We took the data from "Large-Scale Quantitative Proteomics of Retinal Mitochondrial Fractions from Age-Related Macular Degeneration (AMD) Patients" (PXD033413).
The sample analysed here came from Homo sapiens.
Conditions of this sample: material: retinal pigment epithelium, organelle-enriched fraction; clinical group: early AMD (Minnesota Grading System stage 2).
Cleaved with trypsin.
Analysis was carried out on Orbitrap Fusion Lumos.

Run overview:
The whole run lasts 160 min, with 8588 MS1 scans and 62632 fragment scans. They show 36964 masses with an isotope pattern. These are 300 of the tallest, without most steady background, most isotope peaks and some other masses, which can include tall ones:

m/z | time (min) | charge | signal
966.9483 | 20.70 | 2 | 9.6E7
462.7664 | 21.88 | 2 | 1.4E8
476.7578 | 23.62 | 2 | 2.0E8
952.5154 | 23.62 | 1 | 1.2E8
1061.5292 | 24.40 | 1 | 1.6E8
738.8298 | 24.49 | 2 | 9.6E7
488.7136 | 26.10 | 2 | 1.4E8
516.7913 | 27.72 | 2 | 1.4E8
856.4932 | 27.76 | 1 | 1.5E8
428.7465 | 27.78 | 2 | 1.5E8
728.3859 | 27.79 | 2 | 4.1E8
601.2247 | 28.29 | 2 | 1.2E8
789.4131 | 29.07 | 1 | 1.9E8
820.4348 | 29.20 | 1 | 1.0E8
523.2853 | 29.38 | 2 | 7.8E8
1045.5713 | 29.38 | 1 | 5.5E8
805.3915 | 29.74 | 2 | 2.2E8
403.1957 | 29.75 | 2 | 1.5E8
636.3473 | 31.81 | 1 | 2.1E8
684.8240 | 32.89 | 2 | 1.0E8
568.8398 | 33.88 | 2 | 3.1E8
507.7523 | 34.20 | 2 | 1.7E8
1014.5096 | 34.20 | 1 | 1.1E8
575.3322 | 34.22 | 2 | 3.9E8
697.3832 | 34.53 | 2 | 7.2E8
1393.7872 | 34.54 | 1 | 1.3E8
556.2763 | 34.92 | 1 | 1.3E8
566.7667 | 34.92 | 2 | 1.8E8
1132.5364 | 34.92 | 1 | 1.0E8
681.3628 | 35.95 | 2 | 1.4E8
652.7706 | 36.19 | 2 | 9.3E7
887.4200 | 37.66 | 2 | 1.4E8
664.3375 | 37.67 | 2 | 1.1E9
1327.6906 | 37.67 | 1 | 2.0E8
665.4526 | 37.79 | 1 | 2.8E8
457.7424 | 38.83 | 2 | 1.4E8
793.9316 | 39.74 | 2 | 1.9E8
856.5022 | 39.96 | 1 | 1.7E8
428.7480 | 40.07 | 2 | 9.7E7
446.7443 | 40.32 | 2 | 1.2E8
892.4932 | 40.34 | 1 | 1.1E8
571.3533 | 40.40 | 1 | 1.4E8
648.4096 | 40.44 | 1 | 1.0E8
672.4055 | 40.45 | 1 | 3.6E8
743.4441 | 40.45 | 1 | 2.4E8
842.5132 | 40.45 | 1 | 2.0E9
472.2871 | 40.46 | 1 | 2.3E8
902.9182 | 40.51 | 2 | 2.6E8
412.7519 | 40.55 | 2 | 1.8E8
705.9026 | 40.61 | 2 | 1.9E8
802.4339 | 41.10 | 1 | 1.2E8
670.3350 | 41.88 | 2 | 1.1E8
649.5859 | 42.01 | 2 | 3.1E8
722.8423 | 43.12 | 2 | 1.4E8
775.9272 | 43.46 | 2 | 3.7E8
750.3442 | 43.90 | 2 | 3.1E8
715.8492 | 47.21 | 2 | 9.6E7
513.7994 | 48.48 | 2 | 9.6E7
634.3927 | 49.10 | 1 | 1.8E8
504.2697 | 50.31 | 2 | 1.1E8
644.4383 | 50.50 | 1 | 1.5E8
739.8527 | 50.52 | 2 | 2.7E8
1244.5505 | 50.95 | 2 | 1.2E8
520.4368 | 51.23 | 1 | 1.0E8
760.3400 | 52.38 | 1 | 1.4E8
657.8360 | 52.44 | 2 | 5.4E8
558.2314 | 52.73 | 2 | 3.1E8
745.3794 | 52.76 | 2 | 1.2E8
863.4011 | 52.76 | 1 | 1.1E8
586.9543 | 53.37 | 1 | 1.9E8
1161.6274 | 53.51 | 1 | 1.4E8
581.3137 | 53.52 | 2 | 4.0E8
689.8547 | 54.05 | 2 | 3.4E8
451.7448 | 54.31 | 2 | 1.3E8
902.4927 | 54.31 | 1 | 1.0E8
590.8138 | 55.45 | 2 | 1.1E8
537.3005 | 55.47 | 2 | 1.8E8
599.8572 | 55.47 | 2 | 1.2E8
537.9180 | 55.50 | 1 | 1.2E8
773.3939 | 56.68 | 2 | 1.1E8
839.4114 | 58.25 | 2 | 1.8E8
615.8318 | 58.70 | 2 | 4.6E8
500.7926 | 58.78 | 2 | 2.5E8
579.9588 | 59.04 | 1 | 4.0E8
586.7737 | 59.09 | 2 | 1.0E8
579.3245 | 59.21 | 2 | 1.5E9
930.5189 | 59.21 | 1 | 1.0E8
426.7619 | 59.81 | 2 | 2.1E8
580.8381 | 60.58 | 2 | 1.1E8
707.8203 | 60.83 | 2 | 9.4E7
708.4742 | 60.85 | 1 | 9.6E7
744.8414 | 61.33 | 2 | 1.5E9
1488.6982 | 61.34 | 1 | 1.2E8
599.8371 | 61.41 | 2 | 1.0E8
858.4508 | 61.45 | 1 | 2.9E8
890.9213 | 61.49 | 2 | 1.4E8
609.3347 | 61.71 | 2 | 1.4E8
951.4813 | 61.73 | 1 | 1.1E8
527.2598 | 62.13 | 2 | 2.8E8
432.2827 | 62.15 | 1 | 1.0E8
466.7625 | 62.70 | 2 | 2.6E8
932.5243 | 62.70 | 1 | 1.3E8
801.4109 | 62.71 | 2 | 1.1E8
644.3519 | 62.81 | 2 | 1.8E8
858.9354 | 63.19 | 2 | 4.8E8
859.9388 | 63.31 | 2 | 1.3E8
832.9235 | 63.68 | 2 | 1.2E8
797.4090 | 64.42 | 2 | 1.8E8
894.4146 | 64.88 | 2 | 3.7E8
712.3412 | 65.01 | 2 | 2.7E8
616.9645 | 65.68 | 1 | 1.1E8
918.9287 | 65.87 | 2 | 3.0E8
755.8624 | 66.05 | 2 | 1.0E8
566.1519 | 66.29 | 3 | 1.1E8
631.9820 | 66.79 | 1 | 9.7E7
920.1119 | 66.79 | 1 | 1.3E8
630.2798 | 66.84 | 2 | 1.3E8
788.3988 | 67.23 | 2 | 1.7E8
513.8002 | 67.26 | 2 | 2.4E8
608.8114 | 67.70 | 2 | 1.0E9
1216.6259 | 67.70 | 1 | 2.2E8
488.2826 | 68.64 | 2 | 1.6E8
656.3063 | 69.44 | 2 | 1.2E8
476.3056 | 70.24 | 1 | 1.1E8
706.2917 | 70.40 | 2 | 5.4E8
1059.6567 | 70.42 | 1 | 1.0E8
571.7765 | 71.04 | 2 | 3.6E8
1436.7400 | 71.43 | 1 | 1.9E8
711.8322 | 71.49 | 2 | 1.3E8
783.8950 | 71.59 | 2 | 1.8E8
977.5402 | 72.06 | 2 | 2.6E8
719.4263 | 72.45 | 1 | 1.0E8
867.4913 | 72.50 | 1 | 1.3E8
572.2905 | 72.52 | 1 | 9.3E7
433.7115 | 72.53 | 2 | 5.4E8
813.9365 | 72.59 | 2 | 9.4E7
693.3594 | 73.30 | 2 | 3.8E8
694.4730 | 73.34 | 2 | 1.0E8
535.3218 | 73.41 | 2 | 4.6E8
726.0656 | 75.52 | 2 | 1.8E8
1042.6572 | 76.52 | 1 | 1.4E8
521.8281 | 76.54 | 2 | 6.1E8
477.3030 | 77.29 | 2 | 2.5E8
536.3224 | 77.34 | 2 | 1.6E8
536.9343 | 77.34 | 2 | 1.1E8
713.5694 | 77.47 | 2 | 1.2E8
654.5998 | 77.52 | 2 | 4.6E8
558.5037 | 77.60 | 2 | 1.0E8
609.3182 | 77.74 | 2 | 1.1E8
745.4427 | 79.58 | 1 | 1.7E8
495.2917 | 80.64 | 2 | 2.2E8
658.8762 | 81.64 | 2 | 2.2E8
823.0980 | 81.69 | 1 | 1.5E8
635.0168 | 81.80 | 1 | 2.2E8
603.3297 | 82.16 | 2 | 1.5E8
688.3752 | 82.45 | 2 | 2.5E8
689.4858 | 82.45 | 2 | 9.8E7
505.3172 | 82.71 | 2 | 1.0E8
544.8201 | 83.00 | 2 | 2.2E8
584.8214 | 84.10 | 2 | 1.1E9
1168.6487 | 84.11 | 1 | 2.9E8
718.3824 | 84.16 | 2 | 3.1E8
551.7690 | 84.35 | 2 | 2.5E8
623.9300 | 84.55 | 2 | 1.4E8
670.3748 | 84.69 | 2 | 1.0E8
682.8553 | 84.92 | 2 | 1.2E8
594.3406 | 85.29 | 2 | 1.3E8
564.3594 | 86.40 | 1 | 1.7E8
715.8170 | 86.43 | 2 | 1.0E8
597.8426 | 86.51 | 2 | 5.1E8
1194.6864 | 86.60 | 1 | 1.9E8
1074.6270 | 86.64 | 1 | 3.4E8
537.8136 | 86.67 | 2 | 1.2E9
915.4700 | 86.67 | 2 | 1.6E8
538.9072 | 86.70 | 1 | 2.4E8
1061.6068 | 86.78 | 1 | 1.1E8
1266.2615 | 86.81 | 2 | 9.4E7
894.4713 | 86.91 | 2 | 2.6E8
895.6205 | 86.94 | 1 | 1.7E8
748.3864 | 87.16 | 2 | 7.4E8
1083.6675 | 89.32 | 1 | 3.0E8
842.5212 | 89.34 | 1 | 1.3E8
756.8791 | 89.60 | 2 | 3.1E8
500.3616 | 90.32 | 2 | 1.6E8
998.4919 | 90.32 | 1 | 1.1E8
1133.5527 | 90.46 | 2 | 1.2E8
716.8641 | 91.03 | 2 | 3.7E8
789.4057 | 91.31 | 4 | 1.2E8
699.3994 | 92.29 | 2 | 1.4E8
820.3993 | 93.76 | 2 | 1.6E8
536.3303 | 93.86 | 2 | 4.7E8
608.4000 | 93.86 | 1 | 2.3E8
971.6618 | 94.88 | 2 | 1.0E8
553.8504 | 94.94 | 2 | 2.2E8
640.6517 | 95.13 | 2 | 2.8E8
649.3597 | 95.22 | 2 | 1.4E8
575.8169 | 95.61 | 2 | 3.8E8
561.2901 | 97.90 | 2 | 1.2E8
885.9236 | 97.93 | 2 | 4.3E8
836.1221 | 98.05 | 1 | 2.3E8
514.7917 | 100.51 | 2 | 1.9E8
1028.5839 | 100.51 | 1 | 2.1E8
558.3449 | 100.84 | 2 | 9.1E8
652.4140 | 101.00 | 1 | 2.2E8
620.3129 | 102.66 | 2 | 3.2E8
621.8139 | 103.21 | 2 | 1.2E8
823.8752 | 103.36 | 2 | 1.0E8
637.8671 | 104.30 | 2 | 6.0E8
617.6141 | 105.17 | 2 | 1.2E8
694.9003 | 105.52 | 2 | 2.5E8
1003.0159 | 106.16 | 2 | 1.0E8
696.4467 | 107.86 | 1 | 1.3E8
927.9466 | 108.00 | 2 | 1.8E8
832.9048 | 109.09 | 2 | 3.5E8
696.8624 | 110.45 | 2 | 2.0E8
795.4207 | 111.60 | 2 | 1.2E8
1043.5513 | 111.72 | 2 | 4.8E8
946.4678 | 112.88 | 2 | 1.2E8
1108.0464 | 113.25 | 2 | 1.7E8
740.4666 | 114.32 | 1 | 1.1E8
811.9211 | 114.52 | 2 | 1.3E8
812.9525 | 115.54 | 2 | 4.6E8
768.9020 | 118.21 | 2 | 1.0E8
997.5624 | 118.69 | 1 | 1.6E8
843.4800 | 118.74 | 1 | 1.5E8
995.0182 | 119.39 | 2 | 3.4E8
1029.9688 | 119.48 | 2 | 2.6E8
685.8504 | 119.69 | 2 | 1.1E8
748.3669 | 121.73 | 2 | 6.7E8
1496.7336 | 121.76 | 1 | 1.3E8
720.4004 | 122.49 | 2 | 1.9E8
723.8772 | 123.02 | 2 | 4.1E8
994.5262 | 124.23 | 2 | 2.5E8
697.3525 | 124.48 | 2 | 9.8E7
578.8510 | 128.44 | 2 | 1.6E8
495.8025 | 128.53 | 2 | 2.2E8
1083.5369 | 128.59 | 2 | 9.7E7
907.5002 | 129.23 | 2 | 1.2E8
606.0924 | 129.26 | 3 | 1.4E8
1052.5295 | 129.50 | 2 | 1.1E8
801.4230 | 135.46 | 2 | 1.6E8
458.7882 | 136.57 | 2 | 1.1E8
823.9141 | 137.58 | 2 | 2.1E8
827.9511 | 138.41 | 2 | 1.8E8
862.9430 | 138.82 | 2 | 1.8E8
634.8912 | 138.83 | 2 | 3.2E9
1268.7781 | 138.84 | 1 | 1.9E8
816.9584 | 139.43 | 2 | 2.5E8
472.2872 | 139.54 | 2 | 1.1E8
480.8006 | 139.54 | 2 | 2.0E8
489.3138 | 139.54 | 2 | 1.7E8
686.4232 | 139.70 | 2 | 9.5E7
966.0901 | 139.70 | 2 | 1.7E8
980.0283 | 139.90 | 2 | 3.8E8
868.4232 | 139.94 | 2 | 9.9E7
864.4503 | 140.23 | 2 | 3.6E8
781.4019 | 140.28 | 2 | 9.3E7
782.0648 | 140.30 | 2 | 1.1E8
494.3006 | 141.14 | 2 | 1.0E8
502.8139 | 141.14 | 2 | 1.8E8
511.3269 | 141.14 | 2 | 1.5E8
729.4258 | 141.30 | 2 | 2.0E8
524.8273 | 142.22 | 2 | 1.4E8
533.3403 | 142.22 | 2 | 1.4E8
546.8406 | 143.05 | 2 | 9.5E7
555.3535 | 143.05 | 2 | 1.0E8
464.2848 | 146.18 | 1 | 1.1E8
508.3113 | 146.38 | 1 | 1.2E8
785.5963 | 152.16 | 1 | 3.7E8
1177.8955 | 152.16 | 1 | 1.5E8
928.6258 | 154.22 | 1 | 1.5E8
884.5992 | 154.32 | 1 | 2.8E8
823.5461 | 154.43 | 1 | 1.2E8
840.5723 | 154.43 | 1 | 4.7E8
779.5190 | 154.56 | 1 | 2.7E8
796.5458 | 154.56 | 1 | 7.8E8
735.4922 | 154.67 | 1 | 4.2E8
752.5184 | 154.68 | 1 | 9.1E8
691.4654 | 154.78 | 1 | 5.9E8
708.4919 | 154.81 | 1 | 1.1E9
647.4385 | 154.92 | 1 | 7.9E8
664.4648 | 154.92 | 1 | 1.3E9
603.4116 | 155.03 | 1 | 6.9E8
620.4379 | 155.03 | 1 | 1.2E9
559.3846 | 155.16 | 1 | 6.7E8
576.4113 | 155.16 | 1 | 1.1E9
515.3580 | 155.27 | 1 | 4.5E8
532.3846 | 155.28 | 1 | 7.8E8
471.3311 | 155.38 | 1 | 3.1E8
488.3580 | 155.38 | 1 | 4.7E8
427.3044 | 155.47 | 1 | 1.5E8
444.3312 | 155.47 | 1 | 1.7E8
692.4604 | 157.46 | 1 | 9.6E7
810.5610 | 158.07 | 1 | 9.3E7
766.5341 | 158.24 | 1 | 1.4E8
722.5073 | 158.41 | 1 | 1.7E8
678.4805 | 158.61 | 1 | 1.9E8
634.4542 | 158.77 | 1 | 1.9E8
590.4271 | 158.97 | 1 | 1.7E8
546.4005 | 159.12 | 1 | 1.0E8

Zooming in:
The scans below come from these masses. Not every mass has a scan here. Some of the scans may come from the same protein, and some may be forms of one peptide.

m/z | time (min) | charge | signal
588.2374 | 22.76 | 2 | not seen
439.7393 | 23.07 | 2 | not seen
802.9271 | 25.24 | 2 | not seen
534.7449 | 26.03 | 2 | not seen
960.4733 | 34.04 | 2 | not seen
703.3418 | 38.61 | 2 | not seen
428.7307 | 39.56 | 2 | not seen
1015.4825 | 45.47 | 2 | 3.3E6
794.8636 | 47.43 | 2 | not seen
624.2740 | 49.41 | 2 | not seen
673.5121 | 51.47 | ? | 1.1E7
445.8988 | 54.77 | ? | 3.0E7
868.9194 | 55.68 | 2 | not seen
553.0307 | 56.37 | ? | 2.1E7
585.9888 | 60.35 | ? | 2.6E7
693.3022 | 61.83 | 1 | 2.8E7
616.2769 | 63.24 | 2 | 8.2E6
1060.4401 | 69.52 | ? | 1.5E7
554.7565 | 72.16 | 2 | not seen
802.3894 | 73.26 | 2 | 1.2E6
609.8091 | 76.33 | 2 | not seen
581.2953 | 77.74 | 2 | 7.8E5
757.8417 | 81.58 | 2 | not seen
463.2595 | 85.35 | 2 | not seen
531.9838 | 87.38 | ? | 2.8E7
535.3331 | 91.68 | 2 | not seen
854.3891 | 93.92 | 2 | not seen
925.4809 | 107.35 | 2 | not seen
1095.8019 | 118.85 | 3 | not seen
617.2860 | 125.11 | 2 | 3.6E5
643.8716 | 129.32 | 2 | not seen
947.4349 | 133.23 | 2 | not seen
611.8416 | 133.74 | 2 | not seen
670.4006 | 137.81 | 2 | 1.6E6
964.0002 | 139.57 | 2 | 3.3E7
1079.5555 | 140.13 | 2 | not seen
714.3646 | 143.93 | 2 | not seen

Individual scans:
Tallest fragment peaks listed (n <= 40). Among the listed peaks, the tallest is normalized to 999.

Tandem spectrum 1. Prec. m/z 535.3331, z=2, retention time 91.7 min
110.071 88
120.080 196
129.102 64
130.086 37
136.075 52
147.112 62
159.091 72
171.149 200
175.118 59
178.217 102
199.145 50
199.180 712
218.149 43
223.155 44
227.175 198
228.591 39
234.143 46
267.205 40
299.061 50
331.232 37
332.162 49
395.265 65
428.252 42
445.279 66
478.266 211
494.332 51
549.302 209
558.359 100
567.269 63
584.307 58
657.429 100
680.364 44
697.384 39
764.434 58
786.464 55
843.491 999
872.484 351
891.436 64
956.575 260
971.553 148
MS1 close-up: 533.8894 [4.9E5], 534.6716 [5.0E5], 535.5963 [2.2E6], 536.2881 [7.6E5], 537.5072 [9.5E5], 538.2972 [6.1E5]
Peptide: IIIDGINIAK (confidence 99%)
What each peak is:
y1-H2O 129.102
y1-NH3 130.086
y1 147.112
a2 199.180
y2 218.149
b2 227.175
y3 331.232
y4-NH3 428.252
y4 445.279
y5 558.359
y8 843.491
y9 956.575

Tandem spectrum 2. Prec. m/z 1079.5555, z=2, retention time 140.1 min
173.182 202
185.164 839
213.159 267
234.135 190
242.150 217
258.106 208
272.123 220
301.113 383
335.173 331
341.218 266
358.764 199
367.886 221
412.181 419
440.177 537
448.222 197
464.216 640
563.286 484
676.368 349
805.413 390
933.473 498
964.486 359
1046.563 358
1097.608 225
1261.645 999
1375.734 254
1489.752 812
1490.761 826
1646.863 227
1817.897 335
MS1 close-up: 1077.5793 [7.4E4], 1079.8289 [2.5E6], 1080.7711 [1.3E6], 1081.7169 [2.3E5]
Peptide: VIQGDGVDINTLQEIVEGMK (confidence 99%)
What each peak is:
a2 185.164
b2 213.159
internal-IQ 242.150
internal-QE 258.106
internal-DGV 272.123
internal-QGD 301.113
y3 335.173
b3 341.218
y4 464.216
y5 563.286
y6 676.368
y7 805.413
y8 933.473
y18-H2O^2+ 964.486
y9 1046.563
y11 1261.645
y13 1489.752
y13 iso1 1490.761
y17 1817.897

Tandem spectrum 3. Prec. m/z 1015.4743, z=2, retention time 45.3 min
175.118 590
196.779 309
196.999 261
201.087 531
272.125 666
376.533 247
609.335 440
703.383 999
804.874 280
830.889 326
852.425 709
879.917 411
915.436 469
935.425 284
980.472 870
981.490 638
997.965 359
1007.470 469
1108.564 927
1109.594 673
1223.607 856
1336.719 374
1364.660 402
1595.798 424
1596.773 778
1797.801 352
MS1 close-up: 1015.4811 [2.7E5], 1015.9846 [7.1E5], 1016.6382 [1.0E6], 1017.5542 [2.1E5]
Peptide: AEAYGDSLDKQNEASYLR (confidence 90%)
What each peak is:
y1 175.118
b2 201.087
b3 272.125
y5 609.335
y7 852.425
y15^2+ 879.917
y16^2+ 915.436
y8 980.472
y9 1108.564
y10 1223.607

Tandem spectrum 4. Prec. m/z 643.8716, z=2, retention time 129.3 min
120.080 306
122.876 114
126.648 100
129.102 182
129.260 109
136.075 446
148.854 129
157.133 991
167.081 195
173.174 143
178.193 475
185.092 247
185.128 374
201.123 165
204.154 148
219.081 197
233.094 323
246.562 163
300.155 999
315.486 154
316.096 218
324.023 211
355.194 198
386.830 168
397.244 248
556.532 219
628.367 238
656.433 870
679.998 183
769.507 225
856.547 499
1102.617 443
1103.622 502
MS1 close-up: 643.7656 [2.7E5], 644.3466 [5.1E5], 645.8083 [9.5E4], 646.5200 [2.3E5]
Peptide: ALDMSLPSLVLK (confidence 90%)
What each peak is:
y1-H2O 129.102
a2 157.133
internal-PS-H2O 167.081
internal-PS 185.092
b2 185.128
internal-SL 201.123
internal-MS 219.081
b3 300.155
internal-PSLV 397.244
y6 656.433
y8 856.547
y10 1102.617
y10 iso1 1103.622

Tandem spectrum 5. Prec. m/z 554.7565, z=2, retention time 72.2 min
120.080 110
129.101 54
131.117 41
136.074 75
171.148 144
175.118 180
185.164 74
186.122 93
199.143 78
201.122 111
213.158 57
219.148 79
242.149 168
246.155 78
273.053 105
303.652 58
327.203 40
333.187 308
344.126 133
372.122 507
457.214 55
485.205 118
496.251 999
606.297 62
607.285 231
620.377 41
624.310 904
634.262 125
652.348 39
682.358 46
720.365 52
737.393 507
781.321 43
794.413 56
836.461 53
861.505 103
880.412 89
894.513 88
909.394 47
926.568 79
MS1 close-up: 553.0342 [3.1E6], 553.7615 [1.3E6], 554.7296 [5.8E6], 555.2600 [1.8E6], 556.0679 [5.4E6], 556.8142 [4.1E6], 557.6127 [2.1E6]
Peptide: C[Pyro-carbamidomethyl]EVLQYSAR (confidence 75%); else none of these (confidence 25%)
What each peak is:
immonium Y 136.074
y1 175.118
internal-VL-CO 185.164
internal-VL 213.158
internal-LQ 242.149
y2 246.155
b2 273.053
y5-H2O^2+ 303.652
y3 333.187
a3 344.126
b3 372.122
a4 457.214
b4 485.205
y4 496.251
y5-H2O 606.297
y5-NH3 607.285
y5 624.310
y6-NH3 720.365
y6 737.393
y7 836.461

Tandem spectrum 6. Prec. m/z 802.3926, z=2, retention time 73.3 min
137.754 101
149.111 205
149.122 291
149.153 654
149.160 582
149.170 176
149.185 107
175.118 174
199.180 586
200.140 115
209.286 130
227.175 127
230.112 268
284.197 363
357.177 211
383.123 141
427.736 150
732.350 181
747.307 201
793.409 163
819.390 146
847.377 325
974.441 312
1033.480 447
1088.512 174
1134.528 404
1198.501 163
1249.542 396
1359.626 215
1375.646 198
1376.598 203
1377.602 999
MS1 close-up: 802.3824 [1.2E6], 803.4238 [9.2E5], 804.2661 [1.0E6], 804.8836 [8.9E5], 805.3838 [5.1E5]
Peptide: ILGADTSVDLEET[Formyl]GR (confidence 80%); else none of these (confidence 20%)
What each peak is:
y1 175.118
a2 199.180
b2 227.175
b3 284.197
internal-LGAD 357.177
y6 732.350
y7 847.377
y9 1033.480
y10 1134.528
y11 1249.542
y13 1377.602

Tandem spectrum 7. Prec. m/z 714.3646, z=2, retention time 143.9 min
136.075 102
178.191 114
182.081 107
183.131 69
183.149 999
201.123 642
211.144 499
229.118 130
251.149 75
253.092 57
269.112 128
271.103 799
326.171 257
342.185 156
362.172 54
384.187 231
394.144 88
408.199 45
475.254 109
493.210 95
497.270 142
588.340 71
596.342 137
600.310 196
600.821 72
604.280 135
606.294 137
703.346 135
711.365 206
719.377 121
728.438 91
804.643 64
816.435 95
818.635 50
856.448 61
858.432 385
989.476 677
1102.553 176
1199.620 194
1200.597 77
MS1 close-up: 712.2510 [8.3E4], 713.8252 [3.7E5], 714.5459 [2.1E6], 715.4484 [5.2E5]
Peptide: DLPIMFDVLIHD (confidence 99%)
What each peak is:
internal-LP-CO 183.149
a2 201.123
internal-LP 211.144
b2 229.118
internal-IH 251.149
y2-H2O 253.092
y2 271.103
b3 326.171
internal-PIM 342.185
internal-FDV 362.172
y3 384.187
internal-MFD 394.144
internal-FDVL 475.254
internal-MFDV 493.210
y4 497.270
y5 596.342
y10^2+ 600.310
internal-PIMFD 604.280
internal-PIMFDV 703.346
y6 711.365
y7 858.432
y8 989.476
y9 1102.553
y10 1199.620

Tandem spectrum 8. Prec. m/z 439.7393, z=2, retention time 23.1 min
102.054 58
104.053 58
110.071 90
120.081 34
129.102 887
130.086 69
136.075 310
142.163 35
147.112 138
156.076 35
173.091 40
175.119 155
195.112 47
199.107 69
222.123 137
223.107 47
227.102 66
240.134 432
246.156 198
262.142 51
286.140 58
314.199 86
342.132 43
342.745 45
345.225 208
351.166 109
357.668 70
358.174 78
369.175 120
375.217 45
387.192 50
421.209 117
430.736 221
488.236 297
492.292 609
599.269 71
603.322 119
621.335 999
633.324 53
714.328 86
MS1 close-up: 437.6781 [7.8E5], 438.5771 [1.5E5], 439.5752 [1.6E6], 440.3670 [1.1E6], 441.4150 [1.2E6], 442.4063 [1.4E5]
Peptide: EKEFVAR (confidence 99%)
What each peak is:
a1 102.054
immonium F 120.081
y1 175.119
b2-H2O 240.134
y2 246.156
y3 345.225
b3-H2O 369.175
y6^2+ 375.217
precursor-H2O^2+ 430.736
y4 492.292
y5-H2O 603.322
y5 621.335
b5 633.324

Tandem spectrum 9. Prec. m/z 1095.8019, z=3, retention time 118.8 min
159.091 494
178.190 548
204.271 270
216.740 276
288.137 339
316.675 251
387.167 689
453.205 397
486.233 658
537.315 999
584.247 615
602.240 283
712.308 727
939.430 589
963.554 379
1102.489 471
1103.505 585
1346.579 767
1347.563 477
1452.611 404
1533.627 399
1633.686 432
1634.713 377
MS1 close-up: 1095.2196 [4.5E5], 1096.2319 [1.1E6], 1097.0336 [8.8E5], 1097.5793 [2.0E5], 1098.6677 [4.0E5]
Peptide: [Gln->pyro-Glu]-QQFVEYDKNSDDTVTWDEYNIQMYDR (confidence 90%)
What each peak is:
immonium W 159.091
b3 387.167
y3 453.205
b4 486.233
y4 584.247
y5 712.308
y7 939.430
y8 1102.489
y10 1346.579
b12 1452.611
y12 1633.686
b14-H2O 1634.713

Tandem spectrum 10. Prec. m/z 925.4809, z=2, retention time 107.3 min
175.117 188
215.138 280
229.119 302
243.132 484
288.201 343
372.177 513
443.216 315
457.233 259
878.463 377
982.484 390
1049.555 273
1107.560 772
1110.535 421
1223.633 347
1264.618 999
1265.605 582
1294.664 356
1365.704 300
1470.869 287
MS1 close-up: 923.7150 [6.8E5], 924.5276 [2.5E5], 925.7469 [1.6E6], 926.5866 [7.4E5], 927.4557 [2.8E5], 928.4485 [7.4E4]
Peptide: LEELAALQTLC[Carbamidomethyl]SSSISK (confidence 90%)
What each peak is:
a2 215.138
b2 243.132
b3 372.177
internal-EELA 443.216
y9 982.484
y10 1110.535
y11 1223.633
y12 1294.664
y13 1365.704

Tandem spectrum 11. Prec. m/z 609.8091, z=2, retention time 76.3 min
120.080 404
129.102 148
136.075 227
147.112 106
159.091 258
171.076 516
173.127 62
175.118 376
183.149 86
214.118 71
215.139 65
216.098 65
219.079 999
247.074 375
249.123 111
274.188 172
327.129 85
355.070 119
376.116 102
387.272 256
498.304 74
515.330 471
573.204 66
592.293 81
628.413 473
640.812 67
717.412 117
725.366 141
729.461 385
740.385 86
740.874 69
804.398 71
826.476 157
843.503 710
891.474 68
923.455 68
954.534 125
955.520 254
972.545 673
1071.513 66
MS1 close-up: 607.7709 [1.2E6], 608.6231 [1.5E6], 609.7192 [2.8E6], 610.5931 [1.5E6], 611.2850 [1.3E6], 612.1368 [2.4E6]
Peptide: DMENTLQLVR (confidence 99%)
What each peak is:
y1 175.118
internal-TL 215.139
internal-NT 216.098
a2 219.079
b2 247.074
y2 274.188
b3 376.116
y3 387.272
y4-NH3 498.304
y4 515.330
y5 628.413
y6 729.461
y7-NH3 826.476
y7 843.503
y8-H2O 954.534
y8-NH3 955.520
y8 972.545

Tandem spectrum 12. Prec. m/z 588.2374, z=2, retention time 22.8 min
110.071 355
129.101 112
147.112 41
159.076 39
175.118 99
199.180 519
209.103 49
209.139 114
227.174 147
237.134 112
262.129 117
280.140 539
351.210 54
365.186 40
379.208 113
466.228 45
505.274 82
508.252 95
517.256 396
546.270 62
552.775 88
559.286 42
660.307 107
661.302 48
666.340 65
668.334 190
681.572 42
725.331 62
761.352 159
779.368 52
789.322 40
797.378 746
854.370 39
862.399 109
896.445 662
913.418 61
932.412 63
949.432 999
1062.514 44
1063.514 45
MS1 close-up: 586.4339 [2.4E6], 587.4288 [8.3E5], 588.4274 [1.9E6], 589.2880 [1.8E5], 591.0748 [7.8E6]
Peptide: ADAEC[Carbamidomethyl]YTAM[Oxidation]K (confidence 90%)
What each peak is:
y1-H2O 129.101
y1 147.112
a2 159.076
y3 365.186
y4 466.228
y6-CH4SO 725.331
y6 789.322
y7-CH4SO 854.370

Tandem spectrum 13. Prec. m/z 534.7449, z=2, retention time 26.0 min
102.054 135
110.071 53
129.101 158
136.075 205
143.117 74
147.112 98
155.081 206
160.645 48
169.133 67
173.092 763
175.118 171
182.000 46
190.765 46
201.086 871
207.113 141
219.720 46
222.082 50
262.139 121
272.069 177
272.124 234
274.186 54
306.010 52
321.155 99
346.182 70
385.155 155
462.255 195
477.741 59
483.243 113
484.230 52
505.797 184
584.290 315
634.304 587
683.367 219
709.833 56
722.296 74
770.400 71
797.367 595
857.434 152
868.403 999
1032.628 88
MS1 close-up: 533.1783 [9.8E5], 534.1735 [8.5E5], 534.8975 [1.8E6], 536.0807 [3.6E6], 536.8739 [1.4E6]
Peptide: AEAYGDSLDK (confidence 99%)
What each peak is:
immonium E 102.054
y1-H2O 129.101
immonium Y 136.075
y1 147.112
a2 173.092
b2 201.086
y2 262.139
b3 272.124
y4 462.255
y6 634.304
y7 797.367
y8 868.403

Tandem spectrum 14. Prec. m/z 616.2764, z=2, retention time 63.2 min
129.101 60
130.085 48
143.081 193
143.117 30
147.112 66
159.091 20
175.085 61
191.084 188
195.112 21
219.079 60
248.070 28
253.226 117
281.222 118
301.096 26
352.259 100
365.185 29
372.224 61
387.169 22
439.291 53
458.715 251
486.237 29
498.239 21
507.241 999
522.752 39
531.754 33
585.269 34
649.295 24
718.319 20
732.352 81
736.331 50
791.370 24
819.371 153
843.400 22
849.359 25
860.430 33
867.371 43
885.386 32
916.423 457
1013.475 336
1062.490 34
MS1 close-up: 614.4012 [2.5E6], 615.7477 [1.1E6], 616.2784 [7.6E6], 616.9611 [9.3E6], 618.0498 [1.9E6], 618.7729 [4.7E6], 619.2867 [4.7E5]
Peptide: SMPPSFGYSMK (confidence 99%)
What each peak is:
y1-H2O 129.101
y1-NH3 130.085
y1 147.112
a2 191.084
internal-PP 195.112
b2 219.079
y3 365.185
y8^2+ 458.715
internal-PPSFG 486.237
y9-H2O^2+ 498.239
y9^2+ 507.241
y5 585.269
internal-PPSFGY 649.295
y7 819.371
b8-H2O 849.359
b8 867.371
y8 916.423
y9 1013.475

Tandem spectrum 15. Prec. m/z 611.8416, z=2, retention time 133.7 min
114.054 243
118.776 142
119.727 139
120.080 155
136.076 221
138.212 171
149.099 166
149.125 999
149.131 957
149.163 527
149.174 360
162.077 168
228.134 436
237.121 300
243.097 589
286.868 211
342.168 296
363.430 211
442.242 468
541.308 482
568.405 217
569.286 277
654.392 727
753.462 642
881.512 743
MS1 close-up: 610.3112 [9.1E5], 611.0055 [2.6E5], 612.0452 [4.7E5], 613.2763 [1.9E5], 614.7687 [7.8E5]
Peptide: TPEQLLEHKK (confidence 35%); else none of these (confidence 65%)
What each peak is:
y4 541.308
b5 569.286
y5 654.392

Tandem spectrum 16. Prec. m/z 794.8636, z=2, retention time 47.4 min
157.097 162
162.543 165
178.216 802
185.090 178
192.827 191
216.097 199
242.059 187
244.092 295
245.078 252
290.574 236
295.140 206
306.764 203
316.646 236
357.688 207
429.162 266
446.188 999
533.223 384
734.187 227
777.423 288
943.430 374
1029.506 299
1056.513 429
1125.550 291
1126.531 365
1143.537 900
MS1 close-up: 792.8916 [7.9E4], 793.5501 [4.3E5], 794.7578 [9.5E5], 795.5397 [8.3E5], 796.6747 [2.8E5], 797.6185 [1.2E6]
Peptide: HYGLTEAGNISPSQD (confidence 60%); else none of these (confidence 40%)
What each peak is:
internal-SQ 216.097
y2-H2O 244.092
y2-NH3 245.078
y4-NH3 429.162
y4 446.188
y5 533.223
b9 943.430
b10 1056.513
b11-NH3 1126.531
b11 1143.537

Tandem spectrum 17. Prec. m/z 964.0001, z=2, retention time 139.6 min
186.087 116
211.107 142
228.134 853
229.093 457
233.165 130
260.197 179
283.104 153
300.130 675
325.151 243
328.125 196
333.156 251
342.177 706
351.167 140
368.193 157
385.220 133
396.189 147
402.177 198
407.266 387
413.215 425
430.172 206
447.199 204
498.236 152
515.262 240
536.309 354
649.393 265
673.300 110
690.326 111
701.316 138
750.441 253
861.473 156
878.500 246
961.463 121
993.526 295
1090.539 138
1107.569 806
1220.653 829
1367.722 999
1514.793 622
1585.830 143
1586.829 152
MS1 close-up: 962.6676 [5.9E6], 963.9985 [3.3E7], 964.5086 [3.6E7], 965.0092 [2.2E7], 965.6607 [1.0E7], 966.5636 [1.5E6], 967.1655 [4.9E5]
Peptide: INNAFFLNDQTLEFLK (confidence 99%)
What each peak is:
internal-NA 186.087
b2-NH3 211.107
b2 228.134
internal-NN 229.093
y2 260.197
internal-NNA 300.130
b3-NH3 325.151
internal-NAF 333.156
b3 342.177
a4 385.220
b4-NH3 396.189
y3 407.266
b4 413.215
internal-NNAF 447.199
y4 536.309
y5 649.393
b6-NH3 690.326
y6 750.441
y7-NH3 861.473
y7 878.500
y8 993.526
y9-NH3 1090.539
y9 1107.569
y10 1220.653
y11 1367.722
y12 1514.793
y13 1585.830
y13 iso1 1586.829

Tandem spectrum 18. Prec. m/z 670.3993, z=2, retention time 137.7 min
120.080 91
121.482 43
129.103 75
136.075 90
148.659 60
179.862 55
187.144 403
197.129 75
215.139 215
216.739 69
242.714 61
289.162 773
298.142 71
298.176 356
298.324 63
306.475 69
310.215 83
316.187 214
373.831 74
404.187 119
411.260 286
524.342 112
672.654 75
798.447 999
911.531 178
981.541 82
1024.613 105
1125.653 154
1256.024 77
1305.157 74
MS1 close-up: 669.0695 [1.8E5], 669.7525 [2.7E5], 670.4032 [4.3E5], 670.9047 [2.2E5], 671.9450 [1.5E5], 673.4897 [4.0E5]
Peptide: TLTIHKASEVLK (confidence 40%); else TTLIHKASEVLK (confidence 35%); else none of these (confidence 25%)
These differ by one swap of neighbours.
What each peak is, assuming the first:
y1-H2O 129.103
a2 187.144
b2-H2O 197.129
b2 215.139
b3-H2O 298.176
b3 316.187
b4-H2O 411.260
y8 911.531
b9 981.541
y9 1024.613
y10 1125.653

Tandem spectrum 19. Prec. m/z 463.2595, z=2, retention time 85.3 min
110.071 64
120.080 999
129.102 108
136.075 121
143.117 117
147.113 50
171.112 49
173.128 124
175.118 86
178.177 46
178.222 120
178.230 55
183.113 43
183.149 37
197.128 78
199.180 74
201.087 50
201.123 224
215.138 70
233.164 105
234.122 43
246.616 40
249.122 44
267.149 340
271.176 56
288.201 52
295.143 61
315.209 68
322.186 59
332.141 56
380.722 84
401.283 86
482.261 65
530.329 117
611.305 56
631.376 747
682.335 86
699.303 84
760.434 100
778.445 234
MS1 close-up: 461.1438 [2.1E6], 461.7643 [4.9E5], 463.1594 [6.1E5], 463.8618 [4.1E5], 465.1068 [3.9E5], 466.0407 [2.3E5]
Peptide: FFTEILR (confidence 99%)
What each peak is:
immonium F 120.080
y1 175.118
internal-FT 249.122
a2 267.149
y2-NH3 271.176
y2 288.201
b2 295.143
y6-H2O^2+ 380.722
y3 401.283
y4 530.329
y5 631.376
y6-H2O 760.434
y6 778.445

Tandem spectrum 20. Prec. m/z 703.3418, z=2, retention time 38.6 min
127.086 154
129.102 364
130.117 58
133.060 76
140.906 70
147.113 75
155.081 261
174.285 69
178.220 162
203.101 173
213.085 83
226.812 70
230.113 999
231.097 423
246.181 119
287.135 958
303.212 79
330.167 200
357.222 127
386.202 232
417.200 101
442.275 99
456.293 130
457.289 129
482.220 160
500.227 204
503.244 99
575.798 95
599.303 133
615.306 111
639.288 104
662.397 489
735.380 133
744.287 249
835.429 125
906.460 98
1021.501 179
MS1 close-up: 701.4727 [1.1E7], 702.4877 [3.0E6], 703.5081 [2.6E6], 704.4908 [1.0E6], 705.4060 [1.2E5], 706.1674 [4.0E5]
Peptide: TEVSTVSSTQVGPN (confidence 99%)
What each peak is:
internal-GP-CO 127.086
y1 133.060
internal-GP 155.081
a2 203.101
b2-H2O 213.085
y2 230.113
b2 231.097
y3 287.135
b3 330.167
y4 386.202
b4 417.200
b6-H2O 599.303
y6 615.306

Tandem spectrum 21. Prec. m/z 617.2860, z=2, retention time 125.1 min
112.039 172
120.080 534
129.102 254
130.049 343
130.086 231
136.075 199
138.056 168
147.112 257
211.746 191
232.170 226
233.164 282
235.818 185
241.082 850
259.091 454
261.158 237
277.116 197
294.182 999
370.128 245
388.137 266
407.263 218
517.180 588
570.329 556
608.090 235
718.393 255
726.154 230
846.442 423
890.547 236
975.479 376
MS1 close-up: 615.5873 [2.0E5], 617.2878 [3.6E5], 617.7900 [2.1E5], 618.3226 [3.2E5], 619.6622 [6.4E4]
Peptide: [Acetyl]-SEEEFYLFK (confidence 99%)
What each peak is:
immonium F 120.080
y1-H2O 129.102
b1 130.049
y1-NH3 130.086
immonium Y 136.075
y1 147.112
internal-LF-CO 233.164
b2-H2O 241.082
b2 259.091
internal-LF 261.158
internal-EF 277.116
y2 294.182
b3-H2O 370.128
b3 388.137
y3 407.263
b4 517.180
y4 570.329
y6 846.442
y7 975.479

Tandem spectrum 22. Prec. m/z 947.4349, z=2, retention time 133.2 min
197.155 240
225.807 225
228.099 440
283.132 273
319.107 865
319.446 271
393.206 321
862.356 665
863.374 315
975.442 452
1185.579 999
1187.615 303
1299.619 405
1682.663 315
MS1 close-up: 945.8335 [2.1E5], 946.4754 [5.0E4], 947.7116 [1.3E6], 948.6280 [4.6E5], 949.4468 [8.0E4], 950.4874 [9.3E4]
Peptide: SAC[Carbamidomethyl]IYNPIIYC[Carbamidomethyl]FMNK (confidence 90%)
What each peak is:
b3 319.107
y6 862.356
y7 975.442
y9 1185.579
y10 1299.619

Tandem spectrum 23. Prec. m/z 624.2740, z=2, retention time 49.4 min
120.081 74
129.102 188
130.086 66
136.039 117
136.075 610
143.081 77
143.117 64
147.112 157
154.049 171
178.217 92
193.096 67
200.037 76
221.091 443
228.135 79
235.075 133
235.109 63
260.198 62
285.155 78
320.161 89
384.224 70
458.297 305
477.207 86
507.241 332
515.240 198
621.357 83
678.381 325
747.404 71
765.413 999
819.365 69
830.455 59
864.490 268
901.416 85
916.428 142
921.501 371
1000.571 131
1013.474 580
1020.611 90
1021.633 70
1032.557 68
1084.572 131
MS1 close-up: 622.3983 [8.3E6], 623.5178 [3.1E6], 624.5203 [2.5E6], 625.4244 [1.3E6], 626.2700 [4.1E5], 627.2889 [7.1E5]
Relative to scan 14, this peptide measures about 16.00 Da heavier. The peaks in common include scan 14's y1, y7, y8, y9 and y9^2+. Shifted by that mass: that scan's b2 to 235.075.
Peptide: SM[Oxidation]PPSFGYSMK (confidence 90%)
What each peak is:
immonium F 120.081
y1-H2O 129.102
y1-NH3 130.086
immonium Y 136.075
y1 147.112
b2 235.075
y9^2+ 507.241
y7 819.365
y8 916.428
y9 1013.474

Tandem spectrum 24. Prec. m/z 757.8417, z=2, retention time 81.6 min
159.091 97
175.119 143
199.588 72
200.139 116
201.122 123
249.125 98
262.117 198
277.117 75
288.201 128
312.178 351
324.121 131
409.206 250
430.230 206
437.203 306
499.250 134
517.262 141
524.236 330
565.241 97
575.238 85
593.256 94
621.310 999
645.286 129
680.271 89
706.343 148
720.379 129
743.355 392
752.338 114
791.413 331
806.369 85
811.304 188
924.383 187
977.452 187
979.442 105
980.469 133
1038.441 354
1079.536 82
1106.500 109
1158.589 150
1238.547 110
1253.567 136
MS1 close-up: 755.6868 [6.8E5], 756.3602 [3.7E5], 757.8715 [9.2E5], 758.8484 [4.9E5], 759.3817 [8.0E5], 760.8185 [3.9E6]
Peptide: FNFESFPESPGEK (confidence 99%)
What each peak is:
b2 262.117
y4 430.230
y8-NH3^2+ 437.203
y5-H2O 499.250
y5 517.262
y7 743.355
y9 977.452
y10 1106.500
y11 1253.567

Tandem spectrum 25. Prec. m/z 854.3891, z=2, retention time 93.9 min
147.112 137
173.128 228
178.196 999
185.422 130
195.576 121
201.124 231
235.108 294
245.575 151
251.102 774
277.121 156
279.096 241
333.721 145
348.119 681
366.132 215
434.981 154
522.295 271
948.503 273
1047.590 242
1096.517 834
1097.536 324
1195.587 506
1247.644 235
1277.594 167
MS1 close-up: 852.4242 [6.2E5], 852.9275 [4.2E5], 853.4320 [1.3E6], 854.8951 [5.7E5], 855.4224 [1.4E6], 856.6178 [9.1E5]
Peptide: DYSFVTEENTFEVK (confidence 90%)
What each peak is:
y1 147.112
internal-VT-CO 173.128
internal-VT 201.124
internal-SF 235.108
a2 251.102
internal-FE 277.121
b2 279.096
b3-H2O 348.119
b3 366.132
y4 522.295
y9 1096.517
y10 1195.587

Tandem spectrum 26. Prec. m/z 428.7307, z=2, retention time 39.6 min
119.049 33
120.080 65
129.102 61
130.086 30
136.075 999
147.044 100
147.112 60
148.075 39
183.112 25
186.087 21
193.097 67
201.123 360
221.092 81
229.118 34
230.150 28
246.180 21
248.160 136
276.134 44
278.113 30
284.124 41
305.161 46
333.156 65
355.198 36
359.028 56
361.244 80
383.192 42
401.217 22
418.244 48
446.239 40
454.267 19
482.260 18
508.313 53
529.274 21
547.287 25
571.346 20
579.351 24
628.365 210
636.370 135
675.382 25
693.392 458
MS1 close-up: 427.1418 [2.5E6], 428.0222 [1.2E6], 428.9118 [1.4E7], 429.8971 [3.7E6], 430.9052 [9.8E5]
Peptide: YGGAFLTK (confidence 99%)
What each peak is:
immonium F 120.080
y1-H2O 129.102
y1-NH3 130.086
immonium Y 136.075
y1 147.112
internal-GGA 186.087
a2 193.097
b2 221.092
y2-H2O 230.150
y2 248.160
internal-GAF 276.134
b3 278.113
internal-GGAF 333.156
y3 361.244
y4 508.313
y5 579.351
y6 636.370
y7-H2O 675.382
y7 693.392

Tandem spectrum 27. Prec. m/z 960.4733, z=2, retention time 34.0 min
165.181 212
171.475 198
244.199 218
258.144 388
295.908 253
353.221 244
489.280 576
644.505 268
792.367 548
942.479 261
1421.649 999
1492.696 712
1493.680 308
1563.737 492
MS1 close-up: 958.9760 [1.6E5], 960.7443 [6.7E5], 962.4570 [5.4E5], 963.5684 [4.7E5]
Peptide: SAVVAAGGGSSGQVTSN[Deamidated]GSIGR (confidence 60%); else none of these (confidence 40%)
What each peak is:
b3 258.144
y5 489.280
y16 1421.649
y17 1492.696
y18 1563.737

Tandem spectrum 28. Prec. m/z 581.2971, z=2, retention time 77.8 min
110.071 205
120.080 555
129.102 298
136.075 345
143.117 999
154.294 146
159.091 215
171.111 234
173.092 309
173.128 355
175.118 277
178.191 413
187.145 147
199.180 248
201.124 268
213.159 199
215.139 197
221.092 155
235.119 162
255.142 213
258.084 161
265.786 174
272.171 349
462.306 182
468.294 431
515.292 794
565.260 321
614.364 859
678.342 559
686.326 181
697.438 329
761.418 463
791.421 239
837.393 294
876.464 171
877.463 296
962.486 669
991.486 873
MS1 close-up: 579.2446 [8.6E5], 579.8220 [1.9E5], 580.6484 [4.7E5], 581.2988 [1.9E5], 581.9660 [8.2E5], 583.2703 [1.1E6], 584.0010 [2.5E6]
Peptide: GIDDFVSGVPR (confidence 99%)
What each peak is:
immonium F 120.080
a2 143.117
b2 171.111
y1 175.118
y2-NH3 255.142
y2 272.171
y5 515.292
y6 614.364
y7 761.418
y8 876.464
y9 991.486

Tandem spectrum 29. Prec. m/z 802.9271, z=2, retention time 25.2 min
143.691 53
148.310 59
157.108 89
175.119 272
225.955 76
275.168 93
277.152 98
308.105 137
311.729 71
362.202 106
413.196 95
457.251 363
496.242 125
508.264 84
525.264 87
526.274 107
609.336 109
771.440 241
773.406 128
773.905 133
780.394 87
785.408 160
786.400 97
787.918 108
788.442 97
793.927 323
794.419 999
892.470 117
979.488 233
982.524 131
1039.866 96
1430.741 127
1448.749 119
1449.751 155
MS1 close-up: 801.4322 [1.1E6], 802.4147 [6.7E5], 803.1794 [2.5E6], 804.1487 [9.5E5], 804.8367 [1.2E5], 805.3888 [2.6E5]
Peptide: RPAGPGSPATSPPASVR (confidence 90%)
What each peak is:
y1-H2O 157.108
y1 175.119
y11-H2O^2+ 526.274
y6-NH3 609.336
b9-H2O 773.406
precursor-H2O^2+ 793.927
precursor-NH3^2+ 794.419
b10 892.470
b11 979.488
y10 982.524
b16 1430.741
y16 1448.749
y16 iso1 1449.751

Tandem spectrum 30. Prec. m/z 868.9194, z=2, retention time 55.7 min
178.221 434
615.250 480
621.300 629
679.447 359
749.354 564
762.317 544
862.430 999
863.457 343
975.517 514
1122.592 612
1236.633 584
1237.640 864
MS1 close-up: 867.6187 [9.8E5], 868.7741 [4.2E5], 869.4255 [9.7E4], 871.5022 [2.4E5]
Peptide: TFN[Deamidated]HNFILQGSSTNR (confidence 85%); else none of these (confidence 15%)
What each peak is:
b5 615.250
y6 621.300
y7 749.354
b6 762.317
y8 862.430
y9 975.517
y10 1122.592
y11 1236.633
y11 iso1 1237.640

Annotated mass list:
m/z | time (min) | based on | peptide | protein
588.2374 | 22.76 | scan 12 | ADAEC[Carbamidomethyl]YTAM[Oxidation]K | ERLIN2
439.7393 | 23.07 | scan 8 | EKEFVAR | STX7
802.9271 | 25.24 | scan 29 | RPAGPGSPATSPPASVR | GPR143
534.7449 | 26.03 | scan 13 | AEAYGDSLDK | MYRIP
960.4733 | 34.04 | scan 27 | SAVVAAGGGSSGQVTSN[Deamidated]GSIGR (uncertain) | CLPTM1, if the peptide is right
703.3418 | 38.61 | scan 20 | TEVSTVSSTQVGPN | OPN1SW
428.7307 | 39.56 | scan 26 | YGGAFLTK | RDH5
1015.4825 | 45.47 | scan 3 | AEAYGDSLDKQNEASYLR | MYRIP
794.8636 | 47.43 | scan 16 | HYGLTEAGNISPSQD (uncertain) | SPATA20, if the peptide is right
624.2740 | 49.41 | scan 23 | SM[Oxidation]PPSFGYSMK | ITGAV
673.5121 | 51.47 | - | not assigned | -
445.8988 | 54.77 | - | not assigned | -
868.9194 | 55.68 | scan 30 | TFN[Deamidated]HNFILQGSSTNR | MYRIP
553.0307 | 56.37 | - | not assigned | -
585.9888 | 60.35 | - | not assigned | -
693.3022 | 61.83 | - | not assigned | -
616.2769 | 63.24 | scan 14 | SMPPSFGYSMK | ITGAV
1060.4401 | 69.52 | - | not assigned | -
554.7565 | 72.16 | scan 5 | C[Pyro-carbamidomethyl]EVLQYSAR (uncertain) | NDUFA10, if the peptide is right
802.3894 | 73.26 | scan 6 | ILGADTSVDLEET[Formyl]GR (uncertain) | ATP5F1A, if the peptide is right
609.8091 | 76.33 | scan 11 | DMENTLQLVR | NAXD
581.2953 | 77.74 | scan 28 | GIDDFVSGVPR | ITGAV
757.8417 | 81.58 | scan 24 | FNFESFPESPGEK | TRAPPC9
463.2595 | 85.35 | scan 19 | FFTEILR | TRAPPC12
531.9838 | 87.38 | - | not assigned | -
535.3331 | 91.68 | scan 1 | IIIDGINIAK | ABCC1
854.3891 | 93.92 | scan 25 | DYSFVTEENTFEVK | PTPN13
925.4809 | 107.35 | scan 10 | LEELAALQTLC[Carbamidomethyl]SSSISK | TMEM120B
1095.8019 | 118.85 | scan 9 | [Gln->pyro-Glu]-QQFVEYDKNSDDTVTWDEYNIQMYDR | RCN2
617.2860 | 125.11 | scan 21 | [Acetyl]-SEEEFYLFK | OPN1SW
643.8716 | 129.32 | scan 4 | ALDMSLPSLVLK | PTPN13
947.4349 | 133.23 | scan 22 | SAC[Carbamidomethyl]IYNPIIYC[Carbamidomethyl]FMNK | OPN1SW
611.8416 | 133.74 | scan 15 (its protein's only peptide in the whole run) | TPEQLLEHKK (only a guess) | ZNF827, if the peptide is right (rests on one peptide)
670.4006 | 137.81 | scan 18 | TLTIHKASEVLK (only a guess) | -
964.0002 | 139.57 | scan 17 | INNAFFLNDQTLEFLK | CLTRN
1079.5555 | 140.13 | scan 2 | VIQGDGVDINTLQEIVEGMK | NAMPT
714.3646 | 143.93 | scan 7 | DLPIMFDVLIHD | GPNMB

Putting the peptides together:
- Scans 3, 13 and 30: 3 peptides of Rab effector MyRIP (MYRIP, Q8NFW9). These scans cover residues 209-226 and 823-837 of its 859 residues.
- Scans 4 and 25: 2 peptides of Tyrosine-protein phosphatase non-receptor type 13 (PTPN13, Q12923). These scans cover residues 1490-1503 and 1950-1961 of its 2485 residues.
- Scans 14, 23 and 28: 2 peptides of Integrin alpha-V (ITGAV, P06756). These scans cover residues 265-275 and 429-439 of its 1048 residues.
- Scans 20, 21 and 22: 3 peptides of Short-wave-sensitive opsin 1 (OPN1SW, P03999). These scans cover residues 2-10, 291-305 and 332-345 of its 345 residues.